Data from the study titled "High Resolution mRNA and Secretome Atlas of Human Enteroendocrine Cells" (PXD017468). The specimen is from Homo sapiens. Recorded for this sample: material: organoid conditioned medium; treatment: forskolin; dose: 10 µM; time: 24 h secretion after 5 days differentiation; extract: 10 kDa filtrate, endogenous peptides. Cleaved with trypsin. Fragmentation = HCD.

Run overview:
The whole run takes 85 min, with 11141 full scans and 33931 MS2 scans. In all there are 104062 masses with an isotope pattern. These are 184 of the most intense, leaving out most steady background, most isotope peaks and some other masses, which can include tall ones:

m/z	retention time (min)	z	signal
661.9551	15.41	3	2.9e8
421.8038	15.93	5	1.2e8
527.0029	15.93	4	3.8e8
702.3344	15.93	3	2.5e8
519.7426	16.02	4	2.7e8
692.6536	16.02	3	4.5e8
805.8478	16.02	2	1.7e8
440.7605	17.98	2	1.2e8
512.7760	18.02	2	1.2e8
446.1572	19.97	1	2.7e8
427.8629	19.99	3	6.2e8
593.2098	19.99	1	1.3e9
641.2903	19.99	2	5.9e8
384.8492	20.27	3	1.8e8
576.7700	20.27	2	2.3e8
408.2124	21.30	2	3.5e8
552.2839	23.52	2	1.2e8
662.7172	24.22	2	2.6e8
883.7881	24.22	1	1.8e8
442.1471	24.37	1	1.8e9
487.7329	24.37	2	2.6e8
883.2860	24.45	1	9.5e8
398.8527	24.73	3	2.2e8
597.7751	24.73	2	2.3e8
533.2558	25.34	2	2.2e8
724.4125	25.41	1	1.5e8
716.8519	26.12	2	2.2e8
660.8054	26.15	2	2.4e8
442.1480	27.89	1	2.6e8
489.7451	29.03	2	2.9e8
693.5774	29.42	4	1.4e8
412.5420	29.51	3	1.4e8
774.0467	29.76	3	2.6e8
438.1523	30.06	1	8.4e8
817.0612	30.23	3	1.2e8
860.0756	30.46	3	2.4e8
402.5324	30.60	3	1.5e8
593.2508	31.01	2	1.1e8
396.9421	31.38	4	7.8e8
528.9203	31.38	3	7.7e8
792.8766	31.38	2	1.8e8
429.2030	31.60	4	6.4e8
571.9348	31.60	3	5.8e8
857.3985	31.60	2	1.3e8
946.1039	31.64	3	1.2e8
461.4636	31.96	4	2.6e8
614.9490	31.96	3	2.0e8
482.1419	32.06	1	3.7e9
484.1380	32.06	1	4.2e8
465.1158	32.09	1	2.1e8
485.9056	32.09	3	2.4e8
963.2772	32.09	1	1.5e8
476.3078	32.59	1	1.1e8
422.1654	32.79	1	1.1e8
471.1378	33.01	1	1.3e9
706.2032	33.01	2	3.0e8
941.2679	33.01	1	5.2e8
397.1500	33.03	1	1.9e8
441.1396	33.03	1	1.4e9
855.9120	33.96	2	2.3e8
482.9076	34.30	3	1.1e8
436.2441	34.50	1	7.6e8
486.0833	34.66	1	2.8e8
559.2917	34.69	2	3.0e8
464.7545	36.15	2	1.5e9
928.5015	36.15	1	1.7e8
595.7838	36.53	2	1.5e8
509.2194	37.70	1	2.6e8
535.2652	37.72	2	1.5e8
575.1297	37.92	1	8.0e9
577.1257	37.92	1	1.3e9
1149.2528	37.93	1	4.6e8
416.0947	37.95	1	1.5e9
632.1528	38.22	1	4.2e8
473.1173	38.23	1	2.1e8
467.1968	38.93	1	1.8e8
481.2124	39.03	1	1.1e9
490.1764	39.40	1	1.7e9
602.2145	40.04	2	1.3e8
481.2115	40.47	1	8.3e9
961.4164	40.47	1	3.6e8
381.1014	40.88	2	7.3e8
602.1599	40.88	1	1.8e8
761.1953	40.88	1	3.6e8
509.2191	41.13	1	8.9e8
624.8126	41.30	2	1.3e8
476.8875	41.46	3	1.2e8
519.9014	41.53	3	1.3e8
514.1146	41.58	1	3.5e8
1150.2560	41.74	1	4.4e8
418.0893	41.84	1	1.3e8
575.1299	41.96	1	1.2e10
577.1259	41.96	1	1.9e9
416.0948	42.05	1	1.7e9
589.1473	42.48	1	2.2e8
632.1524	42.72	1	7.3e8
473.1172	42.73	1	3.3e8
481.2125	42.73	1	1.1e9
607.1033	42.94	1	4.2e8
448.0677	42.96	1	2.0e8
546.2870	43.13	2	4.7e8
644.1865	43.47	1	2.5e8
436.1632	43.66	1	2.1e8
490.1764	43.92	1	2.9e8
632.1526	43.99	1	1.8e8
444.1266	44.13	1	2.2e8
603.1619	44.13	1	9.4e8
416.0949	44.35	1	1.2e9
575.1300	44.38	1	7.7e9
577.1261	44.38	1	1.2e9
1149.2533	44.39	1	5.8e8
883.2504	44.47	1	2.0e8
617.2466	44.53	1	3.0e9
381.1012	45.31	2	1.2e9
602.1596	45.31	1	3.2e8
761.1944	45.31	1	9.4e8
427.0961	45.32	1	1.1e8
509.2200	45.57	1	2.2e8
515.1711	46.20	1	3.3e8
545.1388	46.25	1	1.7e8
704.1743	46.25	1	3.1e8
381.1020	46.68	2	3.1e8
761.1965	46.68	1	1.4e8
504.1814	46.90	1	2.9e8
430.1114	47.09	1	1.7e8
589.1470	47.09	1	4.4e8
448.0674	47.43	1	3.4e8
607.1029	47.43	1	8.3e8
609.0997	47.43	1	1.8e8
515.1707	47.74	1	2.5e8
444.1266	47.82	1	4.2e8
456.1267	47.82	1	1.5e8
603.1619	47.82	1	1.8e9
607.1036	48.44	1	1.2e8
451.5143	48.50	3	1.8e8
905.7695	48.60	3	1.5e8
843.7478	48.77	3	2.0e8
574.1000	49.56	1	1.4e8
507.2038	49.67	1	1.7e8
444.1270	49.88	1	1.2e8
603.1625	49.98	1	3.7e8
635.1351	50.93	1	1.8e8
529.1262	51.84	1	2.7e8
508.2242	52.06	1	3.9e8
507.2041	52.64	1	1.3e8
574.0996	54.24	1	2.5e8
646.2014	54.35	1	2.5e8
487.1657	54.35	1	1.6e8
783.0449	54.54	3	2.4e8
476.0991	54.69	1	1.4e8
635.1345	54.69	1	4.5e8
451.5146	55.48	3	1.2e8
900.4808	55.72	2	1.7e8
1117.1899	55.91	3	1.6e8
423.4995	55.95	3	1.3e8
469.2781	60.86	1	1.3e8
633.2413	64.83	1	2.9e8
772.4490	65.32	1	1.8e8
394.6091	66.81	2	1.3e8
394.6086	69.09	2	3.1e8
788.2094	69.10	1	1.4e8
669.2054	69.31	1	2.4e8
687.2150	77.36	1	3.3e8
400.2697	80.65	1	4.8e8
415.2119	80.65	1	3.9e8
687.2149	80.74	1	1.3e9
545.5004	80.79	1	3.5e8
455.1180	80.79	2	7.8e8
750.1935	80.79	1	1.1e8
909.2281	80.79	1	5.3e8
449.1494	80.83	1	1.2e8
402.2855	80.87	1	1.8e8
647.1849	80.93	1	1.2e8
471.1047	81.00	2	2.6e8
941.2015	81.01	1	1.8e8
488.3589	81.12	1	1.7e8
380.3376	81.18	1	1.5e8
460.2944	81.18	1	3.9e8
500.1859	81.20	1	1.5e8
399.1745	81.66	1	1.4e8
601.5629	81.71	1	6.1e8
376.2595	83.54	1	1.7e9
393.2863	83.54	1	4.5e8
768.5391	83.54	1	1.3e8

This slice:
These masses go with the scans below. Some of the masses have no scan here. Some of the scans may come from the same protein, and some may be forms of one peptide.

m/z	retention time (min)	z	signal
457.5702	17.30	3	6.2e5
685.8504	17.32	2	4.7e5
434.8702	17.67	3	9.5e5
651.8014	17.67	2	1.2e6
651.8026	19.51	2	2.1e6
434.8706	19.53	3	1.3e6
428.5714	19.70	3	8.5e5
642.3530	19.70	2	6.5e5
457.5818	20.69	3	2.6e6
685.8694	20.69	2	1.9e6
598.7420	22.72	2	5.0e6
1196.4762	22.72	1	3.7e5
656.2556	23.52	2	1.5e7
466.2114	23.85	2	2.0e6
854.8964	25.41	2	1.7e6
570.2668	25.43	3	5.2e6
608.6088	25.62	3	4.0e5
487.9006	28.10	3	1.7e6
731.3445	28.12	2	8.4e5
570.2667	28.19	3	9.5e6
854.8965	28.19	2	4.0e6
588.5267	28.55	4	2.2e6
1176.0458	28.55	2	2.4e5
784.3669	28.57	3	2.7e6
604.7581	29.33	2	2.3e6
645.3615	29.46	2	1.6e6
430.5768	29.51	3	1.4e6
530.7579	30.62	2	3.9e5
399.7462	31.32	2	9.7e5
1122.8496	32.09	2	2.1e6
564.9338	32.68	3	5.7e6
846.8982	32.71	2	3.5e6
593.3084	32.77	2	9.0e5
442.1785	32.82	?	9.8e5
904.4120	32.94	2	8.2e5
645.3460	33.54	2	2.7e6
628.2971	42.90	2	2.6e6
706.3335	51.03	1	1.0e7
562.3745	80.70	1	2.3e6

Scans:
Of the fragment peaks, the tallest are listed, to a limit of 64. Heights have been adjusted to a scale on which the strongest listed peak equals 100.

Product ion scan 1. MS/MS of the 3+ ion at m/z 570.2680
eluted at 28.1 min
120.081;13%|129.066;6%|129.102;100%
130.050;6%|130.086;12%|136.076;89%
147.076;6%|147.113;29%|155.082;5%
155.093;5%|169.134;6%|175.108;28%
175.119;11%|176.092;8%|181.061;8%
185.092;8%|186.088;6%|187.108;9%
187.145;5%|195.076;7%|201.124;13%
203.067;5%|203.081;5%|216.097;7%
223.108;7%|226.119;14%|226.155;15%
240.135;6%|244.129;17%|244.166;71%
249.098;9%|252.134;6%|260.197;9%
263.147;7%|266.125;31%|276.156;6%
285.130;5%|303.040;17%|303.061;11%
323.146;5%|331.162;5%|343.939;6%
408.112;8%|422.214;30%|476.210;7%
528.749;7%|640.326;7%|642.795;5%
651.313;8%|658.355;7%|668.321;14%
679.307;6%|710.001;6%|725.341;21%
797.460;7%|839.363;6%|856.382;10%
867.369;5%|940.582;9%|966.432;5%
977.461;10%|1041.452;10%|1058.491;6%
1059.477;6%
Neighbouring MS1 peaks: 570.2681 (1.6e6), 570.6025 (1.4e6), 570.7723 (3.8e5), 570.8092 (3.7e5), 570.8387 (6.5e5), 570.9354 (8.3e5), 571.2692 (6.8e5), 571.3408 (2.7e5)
Peptide call: HQGVM(ox)VGMGQKDSYVG
Estimated confidence: near certain, 98%
Identified fragments: imm Y (136.076) | y2 (175.108) | b2-17 (249.098) | b2 (266.125) | b5^2 (285.130) | b3 (323.146) | int. KDS (331.162) | b4 (422.214) | a6 (640.326) | b12^2 (642.795) | b6 (668.321) | b7 (725.341) | b8-17 (839.363) | b8 (856.382) | y9-18 (966.432) | b10-64 (977.461) | b10 (1041.452)

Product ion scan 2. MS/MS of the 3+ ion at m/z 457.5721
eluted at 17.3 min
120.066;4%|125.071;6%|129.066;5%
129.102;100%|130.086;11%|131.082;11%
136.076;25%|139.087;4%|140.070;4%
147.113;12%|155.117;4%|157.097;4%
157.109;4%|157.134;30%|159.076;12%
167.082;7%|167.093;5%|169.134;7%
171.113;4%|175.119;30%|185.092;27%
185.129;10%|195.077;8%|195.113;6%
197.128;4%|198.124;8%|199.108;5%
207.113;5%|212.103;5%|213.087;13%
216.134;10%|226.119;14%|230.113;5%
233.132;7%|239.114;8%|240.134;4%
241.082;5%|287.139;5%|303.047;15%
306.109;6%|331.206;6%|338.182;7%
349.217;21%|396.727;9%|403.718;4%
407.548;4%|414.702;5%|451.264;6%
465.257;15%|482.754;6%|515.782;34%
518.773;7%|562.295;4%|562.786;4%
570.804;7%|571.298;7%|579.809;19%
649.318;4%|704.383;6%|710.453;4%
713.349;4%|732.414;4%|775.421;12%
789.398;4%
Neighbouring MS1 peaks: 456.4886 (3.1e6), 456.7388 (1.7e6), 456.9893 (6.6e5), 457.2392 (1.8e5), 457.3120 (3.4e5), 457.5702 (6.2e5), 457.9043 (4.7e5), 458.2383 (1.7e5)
Peptide call: DPQTHANRIYR
Estimated confidence: near certain, 99%
Identified fragments: imm Y (136.076) | y1-18 (157.109) | y1 (175.119) | a2 (185.092) | b2-18 (195.077) | b2 (213.087) | y2 (338.182) | y6^2 (396.727) | y3 (451.264) | y7^2 (465.257) | y8^2 (515.782) | y9-18^2 (570.804) | y9-17^2 (571.298) | y9^2 (579.809) | y5-17 (704.383) | y6-17 (775.421)

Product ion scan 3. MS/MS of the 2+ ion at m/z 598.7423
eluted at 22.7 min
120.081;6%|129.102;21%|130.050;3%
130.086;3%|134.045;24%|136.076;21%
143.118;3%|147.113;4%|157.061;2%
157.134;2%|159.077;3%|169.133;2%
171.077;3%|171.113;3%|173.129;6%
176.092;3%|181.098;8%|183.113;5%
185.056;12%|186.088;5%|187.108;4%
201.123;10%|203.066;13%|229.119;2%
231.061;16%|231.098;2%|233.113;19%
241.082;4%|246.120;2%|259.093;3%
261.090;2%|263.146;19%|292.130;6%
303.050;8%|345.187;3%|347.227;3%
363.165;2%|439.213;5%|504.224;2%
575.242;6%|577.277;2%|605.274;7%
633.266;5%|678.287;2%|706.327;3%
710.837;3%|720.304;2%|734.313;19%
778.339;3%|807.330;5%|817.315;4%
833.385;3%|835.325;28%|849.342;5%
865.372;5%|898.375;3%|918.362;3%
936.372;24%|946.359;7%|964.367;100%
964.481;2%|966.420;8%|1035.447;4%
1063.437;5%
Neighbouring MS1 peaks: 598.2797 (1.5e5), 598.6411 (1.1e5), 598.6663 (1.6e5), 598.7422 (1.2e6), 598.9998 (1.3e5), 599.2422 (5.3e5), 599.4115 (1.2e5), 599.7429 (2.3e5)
Peptide call: DDTSRMEEVD
Estimated confidence: near certain, 99%
Identified fragments: y1 (134.045) | int. EV-28 (201.123) | a2 (203.066) | int. EV (229.119) | b2 (231.061) | int. EE-28 (231.098) | y2 (233.113) | int. EE-18 (241.082) | int. EE (259.093) | int. ME (261.090) | int. TSR (345.187) | int. SRME (504.224) | b5 (575.242) | y6 (778.339) | a7 (807.330) | b7-18 (817.315) | b7 (835.325) | y7 (865.372) | a8 (936.372) | b8-18 (946.359) | b8 (964.367) | y8 (966.420) | a9 (1035.447) | b9 (1063.437)

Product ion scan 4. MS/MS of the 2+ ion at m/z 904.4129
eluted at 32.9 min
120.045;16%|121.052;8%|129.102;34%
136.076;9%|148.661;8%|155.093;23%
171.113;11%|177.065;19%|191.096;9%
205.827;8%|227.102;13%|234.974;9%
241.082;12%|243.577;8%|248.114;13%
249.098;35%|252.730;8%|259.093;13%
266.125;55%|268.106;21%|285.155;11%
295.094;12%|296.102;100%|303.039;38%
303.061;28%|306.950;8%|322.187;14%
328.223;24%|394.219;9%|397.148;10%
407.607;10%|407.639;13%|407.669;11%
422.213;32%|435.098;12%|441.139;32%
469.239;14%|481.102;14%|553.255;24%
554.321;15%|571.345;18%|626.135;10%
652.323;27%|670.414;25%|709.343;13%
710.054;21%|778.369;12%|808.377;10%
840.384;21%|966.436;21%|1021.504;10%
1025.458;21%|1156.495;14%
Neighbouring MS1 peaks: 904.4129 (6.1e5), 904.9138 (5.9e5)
Peptide call: HQGVMVGMGQKDSYVGD
Estimated confidence: very likely, 90%
Identified fragments: imm Y (136.076) | b2-18 (248.114) | b2-17 (249.098) | b2 (266.125) | int. QGV (285.155) | a4 (394.219) | b4 (422.213) | b5 (553.255) | b6 (652.323) | b7 (709.343) | b8 (840.384) | b10 (1025.458) | y11 (1156.495)

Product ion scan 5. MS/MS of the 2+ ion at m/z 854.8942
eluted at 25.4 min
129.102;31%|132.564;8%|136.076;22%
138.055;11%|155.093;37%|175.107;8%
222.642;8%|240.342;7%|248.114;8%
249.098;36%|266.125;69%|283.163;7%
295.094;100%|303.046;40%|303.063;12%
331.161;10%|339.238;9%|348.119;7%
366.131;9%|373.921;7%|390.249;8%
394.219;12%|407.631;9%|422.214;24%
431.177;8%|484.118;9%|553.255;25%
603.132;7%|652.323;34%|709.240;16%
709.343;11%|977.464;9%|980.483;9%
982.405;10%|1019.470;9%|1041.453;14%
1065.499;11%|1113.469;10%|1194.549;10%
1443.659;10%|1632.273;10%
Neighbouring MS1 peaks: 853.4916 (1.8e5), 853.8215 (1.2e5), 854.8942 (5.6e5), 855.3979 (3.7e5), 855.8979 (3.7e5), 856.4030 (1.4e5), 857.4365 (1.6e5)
The same neutral mass as scan 1, in a different charge state, but 3 min earlier. A modification may sit on another residue here, which would move the fragments between the two sites. Recurring here: that scan's b2, b4, b10 and y2.
Peptide call: HQGVMVGM(ox)GQKDSYVG
Estimated confidence: very likely, 90%
Identified fragments: imm Y (136.076) | y2 (175.107) | b2-18 (248.114) | b2-17 (249.098) | b2 (266.125) | int. KDS (331.161) | int. DSY-18 (348.119) | int. DSY (366.131) | a4 (394.219) | b4 (422.214) | b5 (553.255) | b6 (652.323) | b7 (709.343) | b10-64 (977.464) | b10 (1041.453) | y14 (1443.659)

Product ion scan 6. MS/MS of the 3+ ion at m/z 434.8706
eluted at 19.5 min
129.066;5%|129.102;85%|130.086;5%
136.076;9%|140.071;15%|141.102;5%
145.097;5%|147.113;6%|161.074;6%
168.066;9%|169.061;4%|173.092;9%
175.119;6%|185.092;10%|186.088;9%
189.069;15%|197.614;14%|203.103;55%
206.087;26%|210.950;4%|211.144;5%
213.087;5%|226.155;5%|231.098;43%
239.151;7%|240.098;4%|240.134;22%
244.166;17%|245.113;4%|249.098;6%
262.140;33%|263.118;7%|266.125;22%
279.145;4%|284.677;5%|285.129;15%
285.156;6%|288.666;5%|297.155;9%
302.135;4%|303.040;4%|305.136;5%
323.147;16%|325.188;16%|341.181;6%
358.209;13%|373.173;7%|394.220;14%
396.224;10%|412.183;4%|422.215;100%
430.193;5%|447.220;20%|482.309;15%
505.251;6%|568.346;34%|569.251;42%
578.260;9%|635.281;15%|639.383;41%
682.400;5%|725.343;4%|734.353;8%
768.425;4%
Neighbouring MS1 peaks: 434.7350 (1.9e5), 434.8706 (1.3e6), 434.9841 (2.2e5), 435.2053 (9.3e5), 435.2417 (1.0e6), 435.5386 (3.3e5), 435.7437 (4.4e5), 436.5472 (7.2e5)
Compared with scan 1, this peptide measures about 406.19 Da lighter. Recurring here: that scan's b2, b3, b4, b5^2 and b7.
Peptide call: HQGVM(ox)VGMGQKD
Estimated confidence: near certain, 99%
Identified fragments: y2-17 (245.113) | b2-17 (249.098) | y2 (262.140) | b2 (266.125) | b5^2 (285.129) | int. QGV (285.156) | b3-18 (305.136) | b3 (323.147) | y3-17 (373.173) | a4 (394.220) | b4 (422.215) | y4-17 (430.193) | y4 (447.220) | b5-64 (505.251) | b5 (569.251) | y5 (578.260) | y6 (635.281) | b7 (725.343) | y7 (734.353)

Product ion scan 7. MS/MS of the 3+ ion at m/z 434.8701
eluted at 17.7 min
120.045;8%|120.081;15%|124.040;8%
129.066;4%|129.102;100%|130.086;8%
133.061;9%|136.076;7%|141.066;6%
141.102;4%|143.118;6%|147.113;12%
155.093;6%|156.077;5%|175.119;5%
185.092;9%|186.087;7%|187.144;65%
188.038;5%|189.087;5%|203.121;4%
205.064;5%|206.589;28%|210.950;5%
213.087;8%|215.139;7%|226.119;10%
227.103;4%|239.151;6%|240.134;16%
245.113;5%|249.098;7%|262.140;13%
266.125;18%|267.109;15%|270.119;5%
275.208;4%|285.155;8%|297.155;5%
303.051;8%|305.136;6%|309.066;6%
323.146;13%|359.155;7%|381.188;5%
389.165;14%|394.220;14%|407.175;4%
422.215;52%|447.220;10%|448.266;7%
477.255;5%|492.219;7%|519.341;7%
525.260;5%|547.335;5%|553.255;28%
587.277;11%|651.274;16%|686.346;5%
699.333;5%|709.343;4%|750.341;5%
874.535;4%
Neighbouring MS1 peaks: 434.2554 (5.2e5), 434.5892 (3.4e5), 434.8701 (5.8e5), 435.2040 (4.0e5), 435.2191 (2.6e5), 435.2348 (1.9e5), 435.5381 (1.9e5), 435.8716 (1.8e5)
The same precursor as scan 6, but 2 min earlier. A modification may sit on another residue here, which would move the fragments between the two sites. The peaks in common include that scan's b2, b3, b4, y2 and y4.
Peptide call: HQGVMVGM(ox)GQKD
Estimated confidence: near certain, 99%
Identified fragments: y2-17 (245.113) | b2-17 (249.098) | y2 (262.140) | b2 (266.125) | int. QGV (285.155) | b3-18 (305.136) | b3 (323.146) | a4 (394.220) | b4 (422.215) | y4 (447.220) | a5 (525.260) | b5 (553.255) | y6-64 (587.277) | y6 (651.274) | y7-64 (686.346) | b7 (709.343) | y7 (750.341)

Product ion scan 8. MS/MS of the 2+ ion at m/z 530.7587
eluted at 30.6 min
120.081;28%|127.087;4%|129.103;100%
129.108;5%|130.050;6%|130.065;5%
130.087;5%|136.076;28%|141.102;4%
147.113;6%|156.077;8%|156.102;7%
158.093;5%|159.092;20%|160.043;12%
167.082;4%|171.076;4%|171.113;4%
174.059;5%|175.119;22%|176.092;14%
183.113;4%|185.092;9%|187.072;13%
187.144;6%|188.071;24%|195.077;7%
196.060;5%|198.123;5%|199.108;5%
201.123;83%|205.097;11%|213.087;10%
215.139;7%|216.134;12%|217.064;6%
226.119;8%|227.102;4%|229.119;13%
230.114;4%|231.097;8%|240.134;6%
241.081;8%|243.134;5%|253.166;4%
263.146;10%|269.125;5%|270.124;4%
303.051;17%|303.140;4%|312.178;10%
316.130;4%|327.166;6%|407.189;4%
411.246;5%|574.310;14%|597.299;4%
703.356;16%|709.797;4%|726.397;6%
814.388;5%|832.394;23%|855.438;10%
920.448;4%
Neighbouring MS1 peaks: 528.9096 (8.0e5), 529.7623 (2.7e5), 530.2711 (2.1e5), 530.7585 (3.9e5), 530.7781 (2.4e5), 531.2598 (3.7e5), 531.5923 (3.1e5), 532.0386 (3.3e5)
Peptide call: DIEEYVHR
Estimated confidence: near certain, 99%
Identified fragments: imm Y (136.076) | y1-17 (158.093) | y1 (175.119) | a2 (201.123) | b2 (229.119) | y2 (312.178) | y3 (411.246) | y4 (574.310) | y5 (703.356) | y6-18 (814.388) | y6 (832.394)

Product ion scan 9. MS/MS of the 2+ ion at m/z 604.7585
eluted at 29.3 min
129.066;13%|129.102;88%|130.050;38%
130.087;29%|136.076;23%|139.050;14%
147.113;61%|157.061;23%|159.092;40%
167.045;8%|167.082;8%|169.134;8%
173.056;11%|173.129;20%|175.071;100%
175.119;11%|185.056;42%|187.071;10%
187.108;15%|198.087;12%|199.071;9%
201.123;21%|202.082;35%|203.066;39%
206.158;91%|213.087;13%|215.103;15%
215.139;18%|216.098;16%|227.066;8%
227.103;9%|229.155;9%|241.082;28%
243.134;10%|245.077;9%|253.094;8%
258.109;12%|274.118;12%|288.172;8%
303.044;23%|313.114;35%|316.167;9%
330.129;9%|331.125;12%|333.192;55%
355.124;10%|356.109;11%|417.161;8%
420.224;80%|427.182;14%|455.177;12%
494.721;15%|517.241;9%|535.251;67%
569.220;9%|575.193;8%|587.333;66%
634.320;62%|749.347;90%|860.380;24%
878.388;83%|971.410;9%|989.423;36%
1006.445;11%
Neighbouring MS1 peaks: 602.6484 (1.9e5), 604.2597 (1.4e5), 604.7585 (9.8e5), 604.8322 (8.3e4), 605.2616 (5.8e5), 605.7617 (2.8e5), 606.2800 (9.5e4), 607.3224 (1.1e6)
Peptide call: DSQEDVDSWK
Estimated confidence: near certain, 99%
Identified fragments: y1-18 (129.102) | y1-17 (130.087) | y1 (147.113) | imm W (159.092) | a2 (175.071) | b2-18 (185.056) | int. DV-28 (187.108) | int. SQ-18 (198.087) | b2 (203.066) | int. DV (215.103) | int. SQ (216.098) | int. ED-18 (227.066) | int. ED (245.077) | int. QE (258.109) | int. SW (274.118) | b3-18 (313.114) | y2-17 (316.167) | int. DVD (330.129) | b3 (331.125) | y2 (333.192) | int. DVDS (417.161) | y3 (420.224) | y8-18^2 (494.721) | y4-18 (517.241) | y4 (535.251) | b5 (575.193) | y5 (634.320) | y6 (749.347) | y7-18 (860.380) | y7 (878.388) | y8-17 (989.423) | y8 (1006.445)

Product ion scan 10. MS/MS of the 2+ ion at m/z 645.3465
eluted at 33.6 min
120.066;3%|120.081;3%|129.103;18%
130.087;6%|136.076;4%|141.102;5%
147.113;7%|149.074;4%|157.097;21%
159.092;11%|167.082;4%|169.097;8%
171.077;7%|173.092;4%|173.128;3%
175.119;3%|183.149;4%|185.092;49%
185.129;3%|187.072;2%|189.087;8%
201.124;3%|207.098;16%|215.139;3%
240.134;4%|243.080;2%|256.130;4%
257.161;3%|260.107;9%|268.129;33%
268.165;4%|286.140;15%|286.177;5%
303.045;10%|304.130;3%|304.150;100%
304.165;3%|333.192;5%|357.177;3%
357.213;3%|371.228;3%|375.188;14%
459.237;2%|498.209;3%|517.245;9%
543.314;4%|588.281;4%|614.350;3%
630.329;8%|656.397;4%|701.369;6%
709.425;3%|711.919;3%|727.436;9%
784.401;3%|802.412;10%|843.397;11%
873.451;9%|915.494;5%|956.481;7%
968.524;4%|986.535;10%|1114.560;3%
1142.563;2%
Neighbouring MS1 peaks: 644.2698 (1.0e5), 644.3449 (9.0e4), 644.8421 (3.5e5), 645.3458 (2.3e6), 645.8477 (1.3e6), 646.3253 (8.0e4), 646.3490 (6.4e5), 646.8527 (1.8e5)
Peptide call: MQKEITALAPST
Estimated confidence: near certain, 99%
Identified fragments: y1 (120.066) | int. AP-28 (141.102) | int. PS-28 (157.097) | int. PS-18 (167.082) | int. AP (169.097) | int. TA (173.092) | int. PS (185.092) | int. AL (185.129) | y2-18 (189.087) | y2 (207.098) | int. IT (215.139) | b2-17 (243.080) | int. APS (256.130) | int. QK (257.161) | b2 (260.107) | int. ITA-18 (268.165) | y3-18 (286.140) | int. ITA (286.177) | y3 (304.150) | y4-18 (357.177) | int. TALA (357.213) | int. KEI (371.228) | y4 (375.188) | b4 (517.245) | b5 (630.329) | b7-18 (784.401) | b7 (802.412) | b8 (915.494) | b9-18 (968.524) | b9 (986.535)

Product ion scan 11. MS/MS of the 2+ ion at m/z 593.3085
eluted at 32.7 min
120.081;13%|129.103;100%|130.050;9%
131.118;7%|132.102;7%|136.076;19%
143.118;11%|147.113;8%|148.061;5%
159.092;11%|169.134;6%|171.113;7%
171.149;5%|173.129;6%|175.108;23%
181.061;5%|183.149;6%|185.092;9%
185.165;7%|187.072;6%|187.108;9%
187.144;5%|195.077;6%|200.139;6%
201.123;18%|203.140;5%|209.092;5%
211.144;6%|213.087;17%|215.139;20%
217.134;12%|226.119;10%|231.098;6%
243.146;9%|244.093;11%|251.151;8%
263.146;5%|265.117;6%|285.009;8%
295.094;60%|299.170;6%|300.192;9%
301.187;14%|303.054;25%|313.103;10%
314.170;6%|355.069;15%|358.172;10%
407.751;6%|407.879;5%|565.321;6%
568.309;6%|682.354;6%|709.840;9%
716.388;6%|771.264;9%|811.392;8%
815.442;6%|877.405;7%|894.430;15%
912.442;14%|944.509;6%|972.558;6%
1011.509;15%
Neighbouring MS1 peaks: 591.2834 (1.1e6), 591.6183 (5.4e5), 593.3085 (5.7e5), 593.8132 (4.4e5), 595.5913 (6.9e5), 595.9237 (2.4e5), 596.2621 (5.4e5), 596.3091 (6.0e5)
Peptide call: NKDPLNETVVG
Estimated confidence: near certain, 99%
Identified fragments: y2 (175.108) | b2-17 (226.119) | b2 (243.146) | b3 (358.172) | b5 (568.309) | b6 (682.354) | b7 (811.392) | b8-18 (894.430) | b8 (912.442) | b9 (1011.509)

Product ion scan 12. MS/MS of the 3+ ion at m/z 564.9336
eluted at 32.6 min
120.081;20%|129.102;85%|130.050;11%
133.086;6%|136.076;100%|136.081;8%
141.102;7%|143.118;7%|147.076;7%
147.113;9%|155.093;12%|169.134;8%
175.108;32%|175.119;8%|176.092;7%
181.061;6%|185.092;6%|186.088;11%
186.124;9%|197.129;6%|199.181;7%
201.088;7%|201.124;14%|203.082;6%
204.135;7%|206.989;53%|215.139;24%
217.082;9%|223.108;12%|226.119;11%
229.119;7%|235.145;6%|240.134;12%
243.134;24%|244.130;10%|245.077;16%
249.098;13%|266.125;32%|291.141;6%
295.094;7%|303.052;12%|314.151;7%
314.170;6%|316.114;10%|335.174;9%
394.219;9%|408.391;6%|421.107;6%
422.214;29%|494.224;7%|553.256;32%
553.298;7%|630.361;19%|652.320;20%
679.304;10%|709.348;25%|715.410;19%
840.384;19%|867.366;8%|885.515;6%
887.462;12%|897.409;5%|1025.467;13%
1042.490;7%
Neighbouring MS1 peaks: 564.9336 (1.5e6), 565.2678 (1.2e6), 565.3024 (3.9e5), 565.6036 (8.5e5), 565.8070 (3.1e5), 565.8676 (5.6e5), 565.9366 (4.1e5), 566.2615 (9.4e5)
Compared with scan 5, the neutral mass is about 15.99 Da lighter. Shared peaks include scan 5's b2, b4, b5, b6, b7 and y2. Moved by the same mass: scan 5's b10 to 1025.467.
Peptide call: HQGVMVGMGQKDSYVG
Estimated confidence: near certain, 99%
Identified fragments: imm Y (136.076) | y2 (175.108) | b2-17 (249.098) | b2 (266.125) | a4 (394.219) | b4 (422.214) | int. KDSY (494.224) | b5 (553.256) | b6 (652.320) | b7 (709.348) | b8 (840.384) | b9 (897.409) | b10 (1025.467)

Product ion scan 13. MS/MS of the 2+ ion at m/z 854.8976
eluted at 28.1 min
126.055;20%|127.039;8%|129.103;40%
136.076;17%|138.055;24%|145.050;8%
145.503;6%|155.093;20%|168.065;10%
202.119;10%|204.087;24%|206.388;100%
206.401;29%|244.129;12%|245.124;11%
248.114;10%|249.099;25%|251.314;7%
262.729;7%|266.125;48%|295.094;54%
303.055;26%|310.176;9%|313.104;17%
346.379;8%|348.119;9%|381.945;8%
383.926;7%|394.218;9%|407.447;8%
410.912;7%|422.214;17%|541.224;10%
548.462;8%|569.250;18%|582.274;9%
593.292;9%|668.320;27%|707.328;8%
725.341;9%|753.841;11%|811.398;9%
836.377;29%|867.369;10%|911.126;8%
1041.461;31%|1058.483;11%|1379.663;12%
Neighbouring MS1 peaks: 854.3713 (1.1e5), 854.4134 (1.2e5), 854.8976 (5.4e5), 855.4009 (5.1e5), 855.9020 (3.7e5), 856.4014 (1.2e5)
The same neutral mass as scan 1, in a different charge state and at about the same time. The peaks in common include scan 1's b2, b4, b6, b7 and b10.
Peptide call: HQGVM(ox)VGMGQKDSYVG
Estimated confidence: very likely, 85%
Identified fragments: imm Y (136.076) | b2-18 (248.114) | b2-17 (249.099) | b2 (266.125) | a4 (394.218) | b4 (422.214) | b5 (569.250) | b6 (668.320) | b7-18 (707.328) | b7 (725.341) | y8-17 (836.377) | b10 (1041.461) | y14-64 (1379.663)

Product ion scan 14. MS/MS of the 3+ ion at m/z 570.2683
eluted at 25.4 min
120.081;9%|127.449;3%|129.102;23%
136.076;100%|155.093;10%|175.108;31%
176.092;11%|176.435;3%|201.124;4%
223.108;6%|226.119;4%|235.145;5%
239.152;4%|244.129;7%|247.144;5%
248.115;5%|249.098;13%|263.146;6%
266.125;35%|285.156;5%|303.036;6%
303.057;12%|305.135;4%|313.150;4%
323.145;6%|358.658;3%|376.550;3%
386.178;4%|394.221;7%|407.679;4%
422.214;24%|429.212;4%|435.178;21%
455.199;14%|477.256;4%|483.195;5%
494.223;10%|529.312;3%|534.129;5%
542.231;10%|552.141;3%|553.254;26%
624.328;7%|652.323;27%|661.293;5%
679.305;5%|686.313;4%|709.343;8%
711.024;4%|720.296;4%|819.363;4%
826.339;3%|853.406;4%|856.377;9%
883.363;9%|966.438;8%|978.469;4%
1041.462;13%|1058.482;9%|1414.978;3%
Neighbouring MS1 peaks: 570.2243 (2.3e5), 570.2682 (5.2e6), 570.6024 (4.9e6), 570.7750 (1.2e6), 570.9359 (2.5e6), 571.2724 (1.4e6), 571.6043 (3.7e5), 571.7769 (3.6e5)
Same precursor as scan 1, but 3 min earlier. A modification may sit on another residue here, which would move the fragments between the two sites. Recurring here: that scan's b2, b3, b4, b8, b10 and y2.
Peptide call: HQGVMVGM(ox)GQKDSYVG
Estimated confidence: near certain, 99%
Identified fragments: imm Y (136.076) | y2 (175.108) | int. KD (244.129) | b2-18 (248.115) | b2-17 (249.098) | b2 (266.125) | int. QGV (285.156) | b3-18 (305.135) | b3 (323.145) | a4 (394.221) | b4 (422.214) | int. GQKD (429.212) | int. KDSY (494.223) | b5 (553.254) | a6 (624.328) | b6 (652.323) | b13^2 (686.313) | b7 (709.343) | y8 (853.406) | b8 (856.377) | b10 (1041.462)

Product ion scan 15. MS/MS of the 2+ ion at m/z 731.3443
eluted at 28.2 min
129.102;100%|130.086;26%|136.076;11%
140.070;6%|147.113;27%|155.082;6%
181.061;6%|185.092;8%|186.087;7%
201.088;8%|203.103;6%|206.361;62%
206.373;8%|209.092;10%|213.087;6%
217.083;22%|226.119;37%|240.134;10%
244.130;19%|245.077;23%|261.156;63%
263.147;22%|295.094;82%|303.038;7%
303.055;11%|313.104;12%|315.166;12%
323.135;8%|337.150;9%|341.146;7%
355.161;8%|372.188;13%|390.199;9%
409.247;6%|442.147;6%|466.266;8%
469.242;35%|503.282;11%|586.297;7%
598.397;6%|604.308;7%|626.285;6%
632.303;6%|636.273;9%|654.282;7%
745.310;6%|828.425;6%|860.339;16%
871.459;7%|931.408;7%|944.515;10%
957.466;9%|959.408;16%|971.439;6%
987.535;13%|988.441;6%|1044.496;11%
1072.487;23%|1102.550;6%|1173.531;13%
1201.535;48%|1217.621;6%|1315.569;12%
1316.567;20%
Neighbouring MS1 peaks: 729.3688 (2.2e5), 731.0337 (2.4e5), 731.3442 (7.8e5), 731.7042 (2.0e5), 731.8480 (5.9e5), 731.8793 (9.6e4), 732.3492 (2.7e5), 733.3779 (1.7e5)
Peptide call: DEGTDARDVLENK
Estimated confidence: near certain, 98%
Identified fragments: y1-18 (129.102) | y1-17 (130.086) | y1 (147.113) | a2 (217.083) | y2-17 (244.130) | b2 (245.077) | y2 (261.156) | y3-18 (372.188) | y3 (390.199) | y4 (503.282) | b7 (745.310) | b8 (860.339) | a9 (931.408) | y8 (944.515) | b9 (959.408) | a10 (1044.496) | b10 (1072.487) | a11 (1173.531) | b11 (1201.535) | y11 (1217.621) | b12 (1315.569)

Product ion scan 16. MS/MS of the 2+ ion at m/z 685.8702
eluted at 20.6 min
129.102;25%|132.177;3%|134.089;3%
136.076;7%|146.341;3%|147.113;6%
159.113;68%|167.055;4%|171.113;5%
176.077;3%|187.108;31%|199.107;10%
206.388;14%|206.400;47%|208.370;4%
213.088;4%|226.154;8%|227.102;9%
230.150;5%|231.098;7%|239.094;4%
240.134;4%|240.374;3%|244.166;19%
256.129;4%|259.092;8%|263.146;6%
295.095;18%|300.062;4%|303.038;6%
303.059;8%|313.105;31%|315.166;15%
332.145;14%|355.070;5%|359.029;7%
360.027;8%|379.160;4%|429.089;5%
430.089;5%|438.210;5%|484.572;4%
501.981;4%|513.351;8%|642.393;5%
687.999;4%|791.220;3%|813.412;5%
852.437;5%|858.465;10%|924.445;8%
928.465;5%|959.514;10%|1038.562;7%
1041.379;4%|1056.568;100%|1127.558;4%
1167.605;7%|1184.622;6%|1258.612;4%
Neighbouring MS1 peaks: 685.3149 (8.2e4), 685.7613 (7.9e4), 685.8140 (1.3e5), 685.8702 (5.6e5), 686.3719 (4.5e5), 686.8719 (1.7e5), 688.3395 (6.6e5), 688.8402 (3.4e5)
Peptide call: SVQPTSEERIPK
Estimated confidence: near certain, 99%
Identified fragments: y1-18 (129.102) | y1 (147.113) | a2 (159.113) | int. PT-28 (171.113) | b2 (187.108) | int. PT (199.107) | y2-18 (226.154) | int. EE-28 (231.098) | y2 (244.166) | int. EE (259.092) | b3 (315.166) | y4 (513.351) | y5 (642.393) | y7 (858.465) | y8 (959.514) | y9-18 (1038.562) | y9 (1056.568) | b10 (1127.558) | y10-17 (1167.605) | y10 (1184.622)

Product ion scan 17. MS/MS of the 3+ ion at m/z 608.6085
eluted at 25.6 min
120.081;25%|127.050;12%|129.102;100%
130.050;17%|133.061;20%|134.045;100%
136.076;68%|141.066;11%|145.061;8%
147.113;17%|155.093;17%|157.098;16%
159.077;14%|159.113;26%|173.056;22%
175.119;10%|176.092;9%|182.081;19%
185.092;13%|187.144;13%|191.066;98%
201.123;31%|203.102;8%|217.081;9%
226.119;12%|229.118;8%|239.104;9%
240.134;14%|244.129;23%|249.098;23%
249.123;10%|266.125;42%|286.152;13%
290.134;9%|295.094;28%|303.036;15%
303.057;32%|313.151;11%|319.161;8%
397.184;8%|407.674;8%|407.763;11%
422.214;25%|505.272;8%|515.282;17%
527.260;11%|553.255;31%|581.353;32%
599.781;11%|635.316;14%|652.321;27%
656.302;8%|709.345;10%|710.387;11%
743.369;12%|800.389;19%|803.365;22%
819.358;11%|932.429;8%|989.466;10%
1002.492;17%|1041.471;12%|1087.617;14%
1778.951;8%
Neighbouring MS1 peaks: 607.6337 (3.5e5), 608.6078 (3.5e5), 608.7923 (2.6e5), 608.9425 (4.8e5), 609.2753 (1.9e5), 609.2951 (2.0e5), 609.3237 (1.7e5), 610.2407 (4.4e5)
Compared with scan 4, this peptide measures about 15.99 Da heavier. Recurring here: scan 4's b2, b4, b5, b6 and b7.
Peptide call: HQGVMVGM(ox)GQKDSYVGD
Estimated confidence: near certain, 99%
Identified fragments: y1 (134.045) | imm Y (136.076) | y2-18 (173.056) | y2 (191.066) | b2-17 (249.098) | b2 (266.125) | y3 (290.134) | b4 (422.214) | b5 (553.255) | b6 (652.321) | b7 (709.345)

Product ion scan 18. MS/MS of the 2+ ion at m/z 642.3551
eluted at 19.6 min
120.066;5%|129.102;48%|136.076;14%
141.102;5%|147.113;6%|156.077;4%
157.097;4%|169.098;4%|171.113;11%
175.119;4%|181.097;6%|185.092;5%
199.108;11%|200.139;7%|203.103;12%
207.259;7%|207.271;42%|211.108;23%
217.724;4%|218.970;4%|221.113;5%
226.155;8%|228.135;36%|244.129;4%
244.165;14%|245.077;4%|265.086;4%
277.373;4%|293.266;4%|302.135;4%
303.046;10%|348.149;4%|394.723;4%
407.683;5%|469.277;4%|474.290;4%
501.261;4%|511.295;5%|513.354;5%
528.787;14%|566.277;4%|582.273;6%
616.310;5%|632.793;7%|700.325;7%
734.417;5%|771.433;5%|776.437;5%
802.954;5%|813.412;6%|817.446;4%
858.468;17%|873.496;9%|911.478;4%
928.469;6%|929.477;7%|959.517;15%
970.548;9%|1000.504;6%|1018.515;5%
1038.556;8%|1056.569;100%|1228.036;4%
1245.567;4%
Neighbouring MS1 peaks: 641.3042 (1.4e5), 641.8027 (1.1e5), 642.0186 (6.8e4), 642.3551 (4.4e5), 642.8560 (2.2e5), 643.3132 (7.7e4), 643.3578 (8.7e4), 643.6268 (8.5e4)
Against scan 16, the neutral mass is about 87.03 Da lighter. The peaks in common include that scan's y1, y2, y4, y7, y8 and y9. Shifted by that mass: scan 16's b3 to 228.135 (b2 here).
Peptide call: VQPTSEERIPK
Estimated confidence: near certain, 99%
Identified fragments: y1-18 (129.102) | y1 (147.113) | int. PT-28 (171.113) | int. PT-18 (181.097) | int. PT (199.108) | a2 (200.139) | b2-17 (211.108) | y2-18 (226.155) | b2 (228.135) | y2 (244.165) | y4 (513.354) | y9^2 (528.787) | int. PTSEER (700.325) | y6 (771.433) | y7 (858.468) | y8 (959.517) | y9-18 (1038.556) | y9 (1056.569)

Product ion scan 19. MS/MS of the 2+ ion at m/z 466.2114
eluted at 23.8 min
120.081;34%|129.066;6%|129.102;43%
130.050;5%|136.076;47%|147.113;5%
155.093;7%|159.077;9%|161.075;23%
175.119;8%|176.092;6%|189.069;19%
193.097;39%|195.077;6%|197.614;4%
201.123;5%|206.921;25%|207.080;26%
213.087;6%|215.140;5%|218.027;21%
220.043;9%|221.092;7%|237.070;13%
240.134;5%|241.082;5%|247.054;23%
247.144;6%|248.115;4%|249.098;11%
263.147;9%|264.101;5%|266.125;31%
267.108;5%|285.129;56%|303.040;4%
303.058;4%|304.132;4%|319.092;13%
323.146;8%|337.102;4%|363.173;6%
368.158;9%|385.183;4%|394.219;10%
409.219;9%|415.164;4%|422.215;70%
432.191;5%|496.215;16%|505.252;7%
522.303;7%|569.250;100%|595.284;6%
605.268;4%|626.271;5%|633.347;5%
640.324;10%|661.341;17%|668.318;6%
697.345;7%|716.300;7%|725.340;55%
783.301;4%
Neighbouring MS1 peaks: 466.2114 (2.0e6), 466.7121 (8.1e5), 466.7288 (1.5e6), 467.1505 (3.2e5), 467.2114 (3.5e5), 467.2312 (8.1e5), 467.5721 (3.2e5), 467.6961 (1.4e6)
Compared with scan 7, the neutral mass is about 371.18 Da lighter. Shared peaks include scan 7's b2, b3 and b4.
Peptide call: HQGVM(ox)VGMG
Estimated confidence: near certain, 99%
Identified fragments: y2-18 (189.069) | y2 (207.080) | b2-18 (248.115) | b2-17 (249.098) | y3 (264.101) | b2 (266.125) | b5^2 (285.129) | int. GVM(ox) (304.132) | b3 (323.146) | y4 (363.173) | a4 (394.219) | b4 (422.215) | int. QGVM(ox) (432.191) | b5-64 (505.252) | b5 (569.250) | a6 (640.324) | b7-64 (661.341) | b6 (668.318) | a7 (697.345) | b7 (725.340)

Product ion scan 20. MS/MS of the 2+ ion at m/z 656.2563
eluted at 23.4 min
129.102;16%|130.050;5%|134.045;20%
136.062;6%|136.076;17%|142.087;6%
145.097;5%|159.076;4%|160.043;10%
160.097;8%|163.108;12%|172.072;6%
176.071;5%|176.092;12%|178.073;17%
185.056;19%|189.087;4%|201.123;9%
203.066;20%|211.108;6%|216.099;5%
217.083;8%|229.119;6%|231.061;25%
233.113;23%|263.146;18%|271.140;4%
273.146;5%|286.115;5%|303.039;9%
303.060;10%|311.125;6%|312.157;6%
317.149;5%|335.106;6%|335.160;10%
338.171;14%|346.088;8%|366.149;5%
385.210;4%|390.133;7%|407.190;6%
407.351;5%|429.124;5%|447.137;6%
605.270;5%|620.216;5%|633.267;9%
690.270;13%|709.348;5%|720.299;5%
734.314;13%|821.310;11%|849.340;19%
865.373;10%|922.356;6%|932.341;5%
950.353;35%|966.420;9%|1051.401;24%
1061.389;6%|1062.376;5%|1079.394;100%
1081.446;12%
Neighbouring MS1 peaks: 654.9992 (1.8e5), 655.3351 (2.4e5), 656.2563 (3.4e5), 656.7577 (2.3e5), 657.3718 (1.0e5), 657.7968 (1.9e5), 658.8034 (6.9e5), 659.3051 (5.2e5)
Relative to scan 3, the neutral mass is about 115.03 Da heavier. Shared peaks include that scan's b2, y1, y2, y7 and y8. Moved by the same mass: that scan's b5 to 690.270 (b6 here), b7 to 950.353 (b8 here), b8 to 1079.394 (b9 here).
Peptide call: DDDTSRMEEVD
Estimated confidence: near certain, 99%
Identified fragments: y1 (134.045) | int. TS (189.087) | int. EV-28 (201.123) | a2 (203.066) | int. EV-18 (211.108) | int. DT (217.083) | int. EV (229.119) | b2 (231.061) | y2 (233.113) | b3 (346.088) | int. MEE (390.133) | b4-18 (429.124) | b4 (447.137) | b6 (690.270) | b7 (821.310) | y7 (865.373) | a8 (922.356) | b8-18 (932.341) | b8 (950.353) | y8 (966.420) | a9 (1051.401) | b9-18 (1061.389) | b9-17 (1062.376) | b9 (1079.394) | y9 (1081.446)

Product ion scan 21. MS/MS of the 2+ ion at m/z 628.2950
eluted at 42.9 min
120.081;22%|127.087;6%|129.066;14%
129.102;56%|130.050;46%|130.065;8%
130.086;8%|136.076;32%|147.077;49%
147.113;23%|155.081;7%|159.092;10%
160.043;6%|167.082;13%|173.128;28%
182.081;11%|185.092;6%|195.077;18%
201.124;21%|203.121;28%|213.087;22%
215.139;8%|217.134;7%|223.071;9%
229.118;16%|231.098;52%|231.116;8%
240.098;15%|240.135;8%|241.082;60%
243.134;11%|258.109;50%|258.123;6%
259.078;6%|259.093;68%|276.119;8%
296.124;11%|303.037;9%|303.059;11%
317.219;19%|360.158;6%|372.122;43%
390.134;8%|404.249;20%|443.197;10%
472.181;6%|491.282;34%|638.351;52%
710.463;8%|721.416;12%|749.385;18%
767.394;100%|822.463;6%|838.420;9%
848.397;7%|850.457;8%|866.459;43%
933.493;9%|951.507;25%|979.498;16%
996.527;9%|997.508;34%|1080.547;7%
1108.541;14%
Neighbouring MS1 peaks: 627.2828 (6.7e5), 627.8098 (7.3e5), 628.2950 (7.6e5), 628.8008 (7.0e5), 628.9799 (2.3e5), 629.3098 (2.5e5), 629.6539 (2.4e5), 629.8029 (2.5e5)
Peptide call: EEMVEFSSGLK
Estimated confidence: very likely, 90%
Identified fragments: imm F (120.081) | y1-18 (129.102) | y1-17 (130.086) | y1 (147.113) | int. VE-28 (201.124) | int. MV-28 (203.121) | int. VE (229.118) | a2 (231.098) | int. MV (231.116) | b2-18 (241.082) | b2 (259.093) | y3 (317.219) | int. EMV (360.158) | b3-18 (372.122) | b3 (390.134) | y4 (404.249) | y5 (491.282) | y6 (638.351) | y7-18 (749.385) | y7 (767.394) | y8 (866.459) | y9-18 (979.498) | y9 (997.508) | y10-18 (1108.541)

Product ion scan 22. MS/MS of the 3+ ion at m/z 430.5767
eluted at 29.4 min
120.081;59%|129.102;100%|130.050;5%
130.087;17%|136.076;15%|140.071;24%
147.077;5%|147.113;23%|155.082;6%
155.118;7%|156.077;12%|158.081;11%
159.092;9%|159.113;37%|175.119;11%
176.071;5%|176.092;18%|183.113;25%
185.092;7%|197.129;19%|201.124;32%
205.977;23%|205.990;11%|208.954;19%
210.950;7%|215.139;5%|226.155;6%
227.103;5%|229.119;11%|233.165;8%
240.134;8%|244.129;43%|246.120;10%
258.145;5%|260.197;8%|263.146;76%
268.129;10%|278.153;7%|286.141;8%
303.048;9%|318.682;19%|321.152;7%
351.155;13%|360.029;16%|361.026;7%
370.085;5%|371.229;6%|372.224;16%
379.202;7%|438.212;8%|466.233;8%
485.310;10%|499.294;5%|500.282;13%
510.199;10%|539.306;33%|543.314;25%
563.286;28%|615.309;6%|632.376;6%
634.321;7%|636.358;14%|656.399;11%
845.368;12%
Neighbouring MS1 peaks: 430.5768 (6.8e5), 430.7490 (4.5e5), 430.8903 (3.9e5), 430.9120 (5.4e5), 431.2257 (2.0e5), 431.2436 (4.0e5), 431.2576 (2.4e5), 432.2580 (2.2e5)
Peptide call: KEITALAPSTMK
Estimated confidence: near certain, 99%
Identified fragments: y1-18 (129.102) | y1-17 (130.087) | y1 (147.113) | b2-18 (240.134) | b2 (258.145) | y2 (278.153) | b3 (371.229) | y3 (379.202) | y4 (466.233) | b5 (543.314) | y5 (563.286) | y6 (634.321) | b6 (656.399)

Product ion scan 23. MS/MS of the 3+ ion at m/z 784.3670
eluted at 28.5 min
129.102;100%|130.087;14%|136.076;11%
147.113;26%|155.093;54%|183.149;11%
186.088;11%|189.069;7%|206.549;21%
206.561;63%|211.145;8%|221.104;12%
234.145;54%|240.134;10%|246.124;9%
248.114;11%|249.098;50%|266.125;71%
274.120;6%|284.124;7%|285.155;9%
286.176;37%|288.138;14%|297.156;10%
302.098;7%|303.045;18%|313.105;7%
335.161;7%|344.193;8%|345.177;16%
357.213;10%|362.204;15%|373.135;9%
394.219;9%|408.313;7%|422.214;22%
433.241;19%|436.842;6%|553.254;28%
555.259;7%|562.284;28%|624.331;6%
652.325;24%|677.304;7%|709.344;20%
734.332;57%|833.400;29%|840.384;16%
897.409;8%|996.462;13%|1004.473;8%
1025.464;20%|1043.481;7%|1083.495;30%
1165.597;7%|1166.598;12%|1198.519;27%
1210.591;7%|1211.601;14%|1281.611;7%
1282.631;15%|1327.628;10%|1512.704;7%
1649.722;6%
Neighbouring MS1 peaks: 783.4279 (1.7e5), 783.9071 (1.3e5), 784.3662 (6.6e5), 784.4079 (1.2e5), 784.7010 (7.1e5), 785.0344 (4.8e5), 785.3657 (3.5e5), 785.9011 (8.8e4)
Compared with scan 4, the neutral mass is about 543.27 Da heavier. The peaks in common include scan 4's b2, b4, b5, b6, b7, b8 and b10.
Peptide call: HQGVMVGMGQKDSYVGDEAQSK
Estimated confidence: near certain, 99%
Identified fragments: y1-18 (129.102) | y1-17 (130.087) | imm Y (136.076) | y1 (147.113) | int. QG (186.088) | int. GM (189.069) | y2 (234.145) | b2-18 (248.114) | b2-17 (249.098) | b2 (266.125) | int. QGV (285.155) | int. GVM (288.138) | int. GDE (302.098) | y3-18 (344.193) | y3-17 (345.177) | y3 (362.204) | int. GDEA (373.135) | a4 (394.219) | b4 (422.214) | y4 (433.241) | b5 (553.254) | y5 (562.284) | a6 (624.331) | b6 (652.325) | y6 (677.304) | b7 (709.344) | y7 (734.332) | y8 (833.400) | b8 (840.384) | b9 (897.409) | y9 (996.462) | b10 (1025.464) | y20^2 (1043.481) | y10 (1083.495) | y11 (1198.519)

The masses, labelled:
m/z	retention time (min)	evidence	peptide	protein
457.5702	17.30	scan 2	DPQTHANRIYR	HSP90AA1
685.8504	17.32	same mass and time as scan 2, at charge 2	DPQTHANRIYR	HSP90AA1
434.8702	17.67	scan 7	HQGVMVGM(ox)GQKD	ACTG1 (or a close relative)
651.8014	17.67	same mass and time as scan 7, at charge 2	HQGVMVGM(ox)GQKD	ACTG1 (or a close relative)
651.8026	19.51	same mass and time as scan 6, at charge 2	HQGVM(ox)VGMGQKD	ACTG1 (or a close relative)
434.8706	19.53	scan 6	HQGVM(ox)VGMGQKD	ACTG1 (or a close relative)
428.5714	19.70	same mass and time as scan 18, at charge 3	VQPTSEERIPK	SEPTIN9
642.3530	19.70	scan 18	VQPTSEERIPK	SEPTIN9
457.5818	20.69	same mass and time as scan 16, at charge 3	SVQPTSEERIPK	SEPTIN9
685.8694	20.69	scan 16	SVQPTSEERIPK	SEPTIN9
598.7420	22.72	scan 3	DDTSRMEEVD	HSP90AA1
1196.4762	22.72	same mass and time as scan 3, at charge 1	DDTSRMEEVD	HSP90AA1
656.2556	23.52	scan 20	DDDTSRMEEVD	HSP90AA1
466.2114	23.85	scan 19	HQGVM(ox)VGMG	ACTG1 (or a close relative)
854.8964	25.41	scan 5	HQGVMVGM(ox)GQKDSYVG	ACTG1 (or a close relative)
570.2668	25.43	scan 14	HQGVMVGM(ox)GQKDSYVG	ACTG1 (or a close relative)
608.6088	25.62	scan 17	HQGVMVGM(ox)GQKDSYVGD	ACTG1 (or a close relative)
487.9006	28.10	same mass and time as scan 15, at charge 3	DEGTDARDVLENK	DNM2 (or a close relative)
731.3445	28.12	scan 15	DEGTDARDVLENK	DNM2 (or a close relative)
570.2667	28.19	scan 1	HQGVM(ox)VGMGQKDSYVG	ACTG1 (or a close relative)
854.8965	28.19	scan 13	HQGVM(ox)VGMGQKDSYVG	ACTG1 (or a close relative)
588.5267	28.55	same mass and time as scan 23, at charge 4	HQGVMVGMGQKDSYVGDEAQSK	ACTG1 (or a close relative)
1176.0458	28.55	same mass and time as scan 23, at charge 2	HQGVMVGMGQKDSYVGDEAQSK	ACTG1 (or a close relative)
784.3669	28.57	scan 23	HQGVMVGMGQKDSYVGDEAQSK	ACTG1 (or a close relative)
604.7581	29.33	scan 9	DSQEDVDSWK	DNM2 (or a close relative)
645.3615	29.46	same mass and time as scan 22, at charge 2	KEITALAPSTMK	ACTG1 (or a close relative)
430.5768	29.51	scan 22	KEITALAPSTMK	ACTG1 (or a close relative)
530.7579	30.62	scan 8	DIEEYVHR	DDX3X (or a close relative)
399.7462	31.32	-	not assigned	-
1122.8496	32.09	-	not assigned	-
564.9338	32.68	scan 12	HQGVMVGMGQKDSYVG	ACTG1 (or a close relative)
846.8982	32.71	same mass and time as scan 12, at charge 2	HQGVMVGMGQKDSYVG	ACTG1 (or a close relative)
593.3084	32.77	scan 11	NKDPLNETVVG	MYH2 (or a close relative)
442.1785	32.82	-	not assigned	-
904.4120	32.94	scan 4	HQGVMVGMGQKDSYVGD	ACTG1 (or a close relative)
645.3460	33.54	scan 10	MQKEITALAPST	ACTG1 (or a close relative)
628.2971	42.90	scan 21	EEMVEFSSGLK	ATP5F1A
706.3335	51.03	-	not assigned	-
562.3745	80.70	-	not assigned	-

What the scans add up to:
- Scans 1, 4, 5, 6, 7, 10, 12, 13, 14, 17, 19, 22 and 23: 7 peptides of Actin, cytoplasmic 2 (ACTG1, P63261). These scans cover residues 40-61 and 313-326 of its 375 residues. Each could also come from a close relative.
- Scans 2, 3 and 20: 3 peptides of Heat shock protein HSP 90-alpha (HSP90AA1, P07900). These scans cover residues 680-690 and 722-732 of its 732 residues.
- Scans 9 and 15: 2 peptides of Dynamin-2 (DNM2, P50570). These scans cover residues 211-223 and 608-617 of its 870 residues. Each could also come from a close relative.
- Scans 16 and 18: 2 peptides of Septin-9 (SEPTIN9, Q9UHD8). These scans cover residues 327-338 of its 586 residues.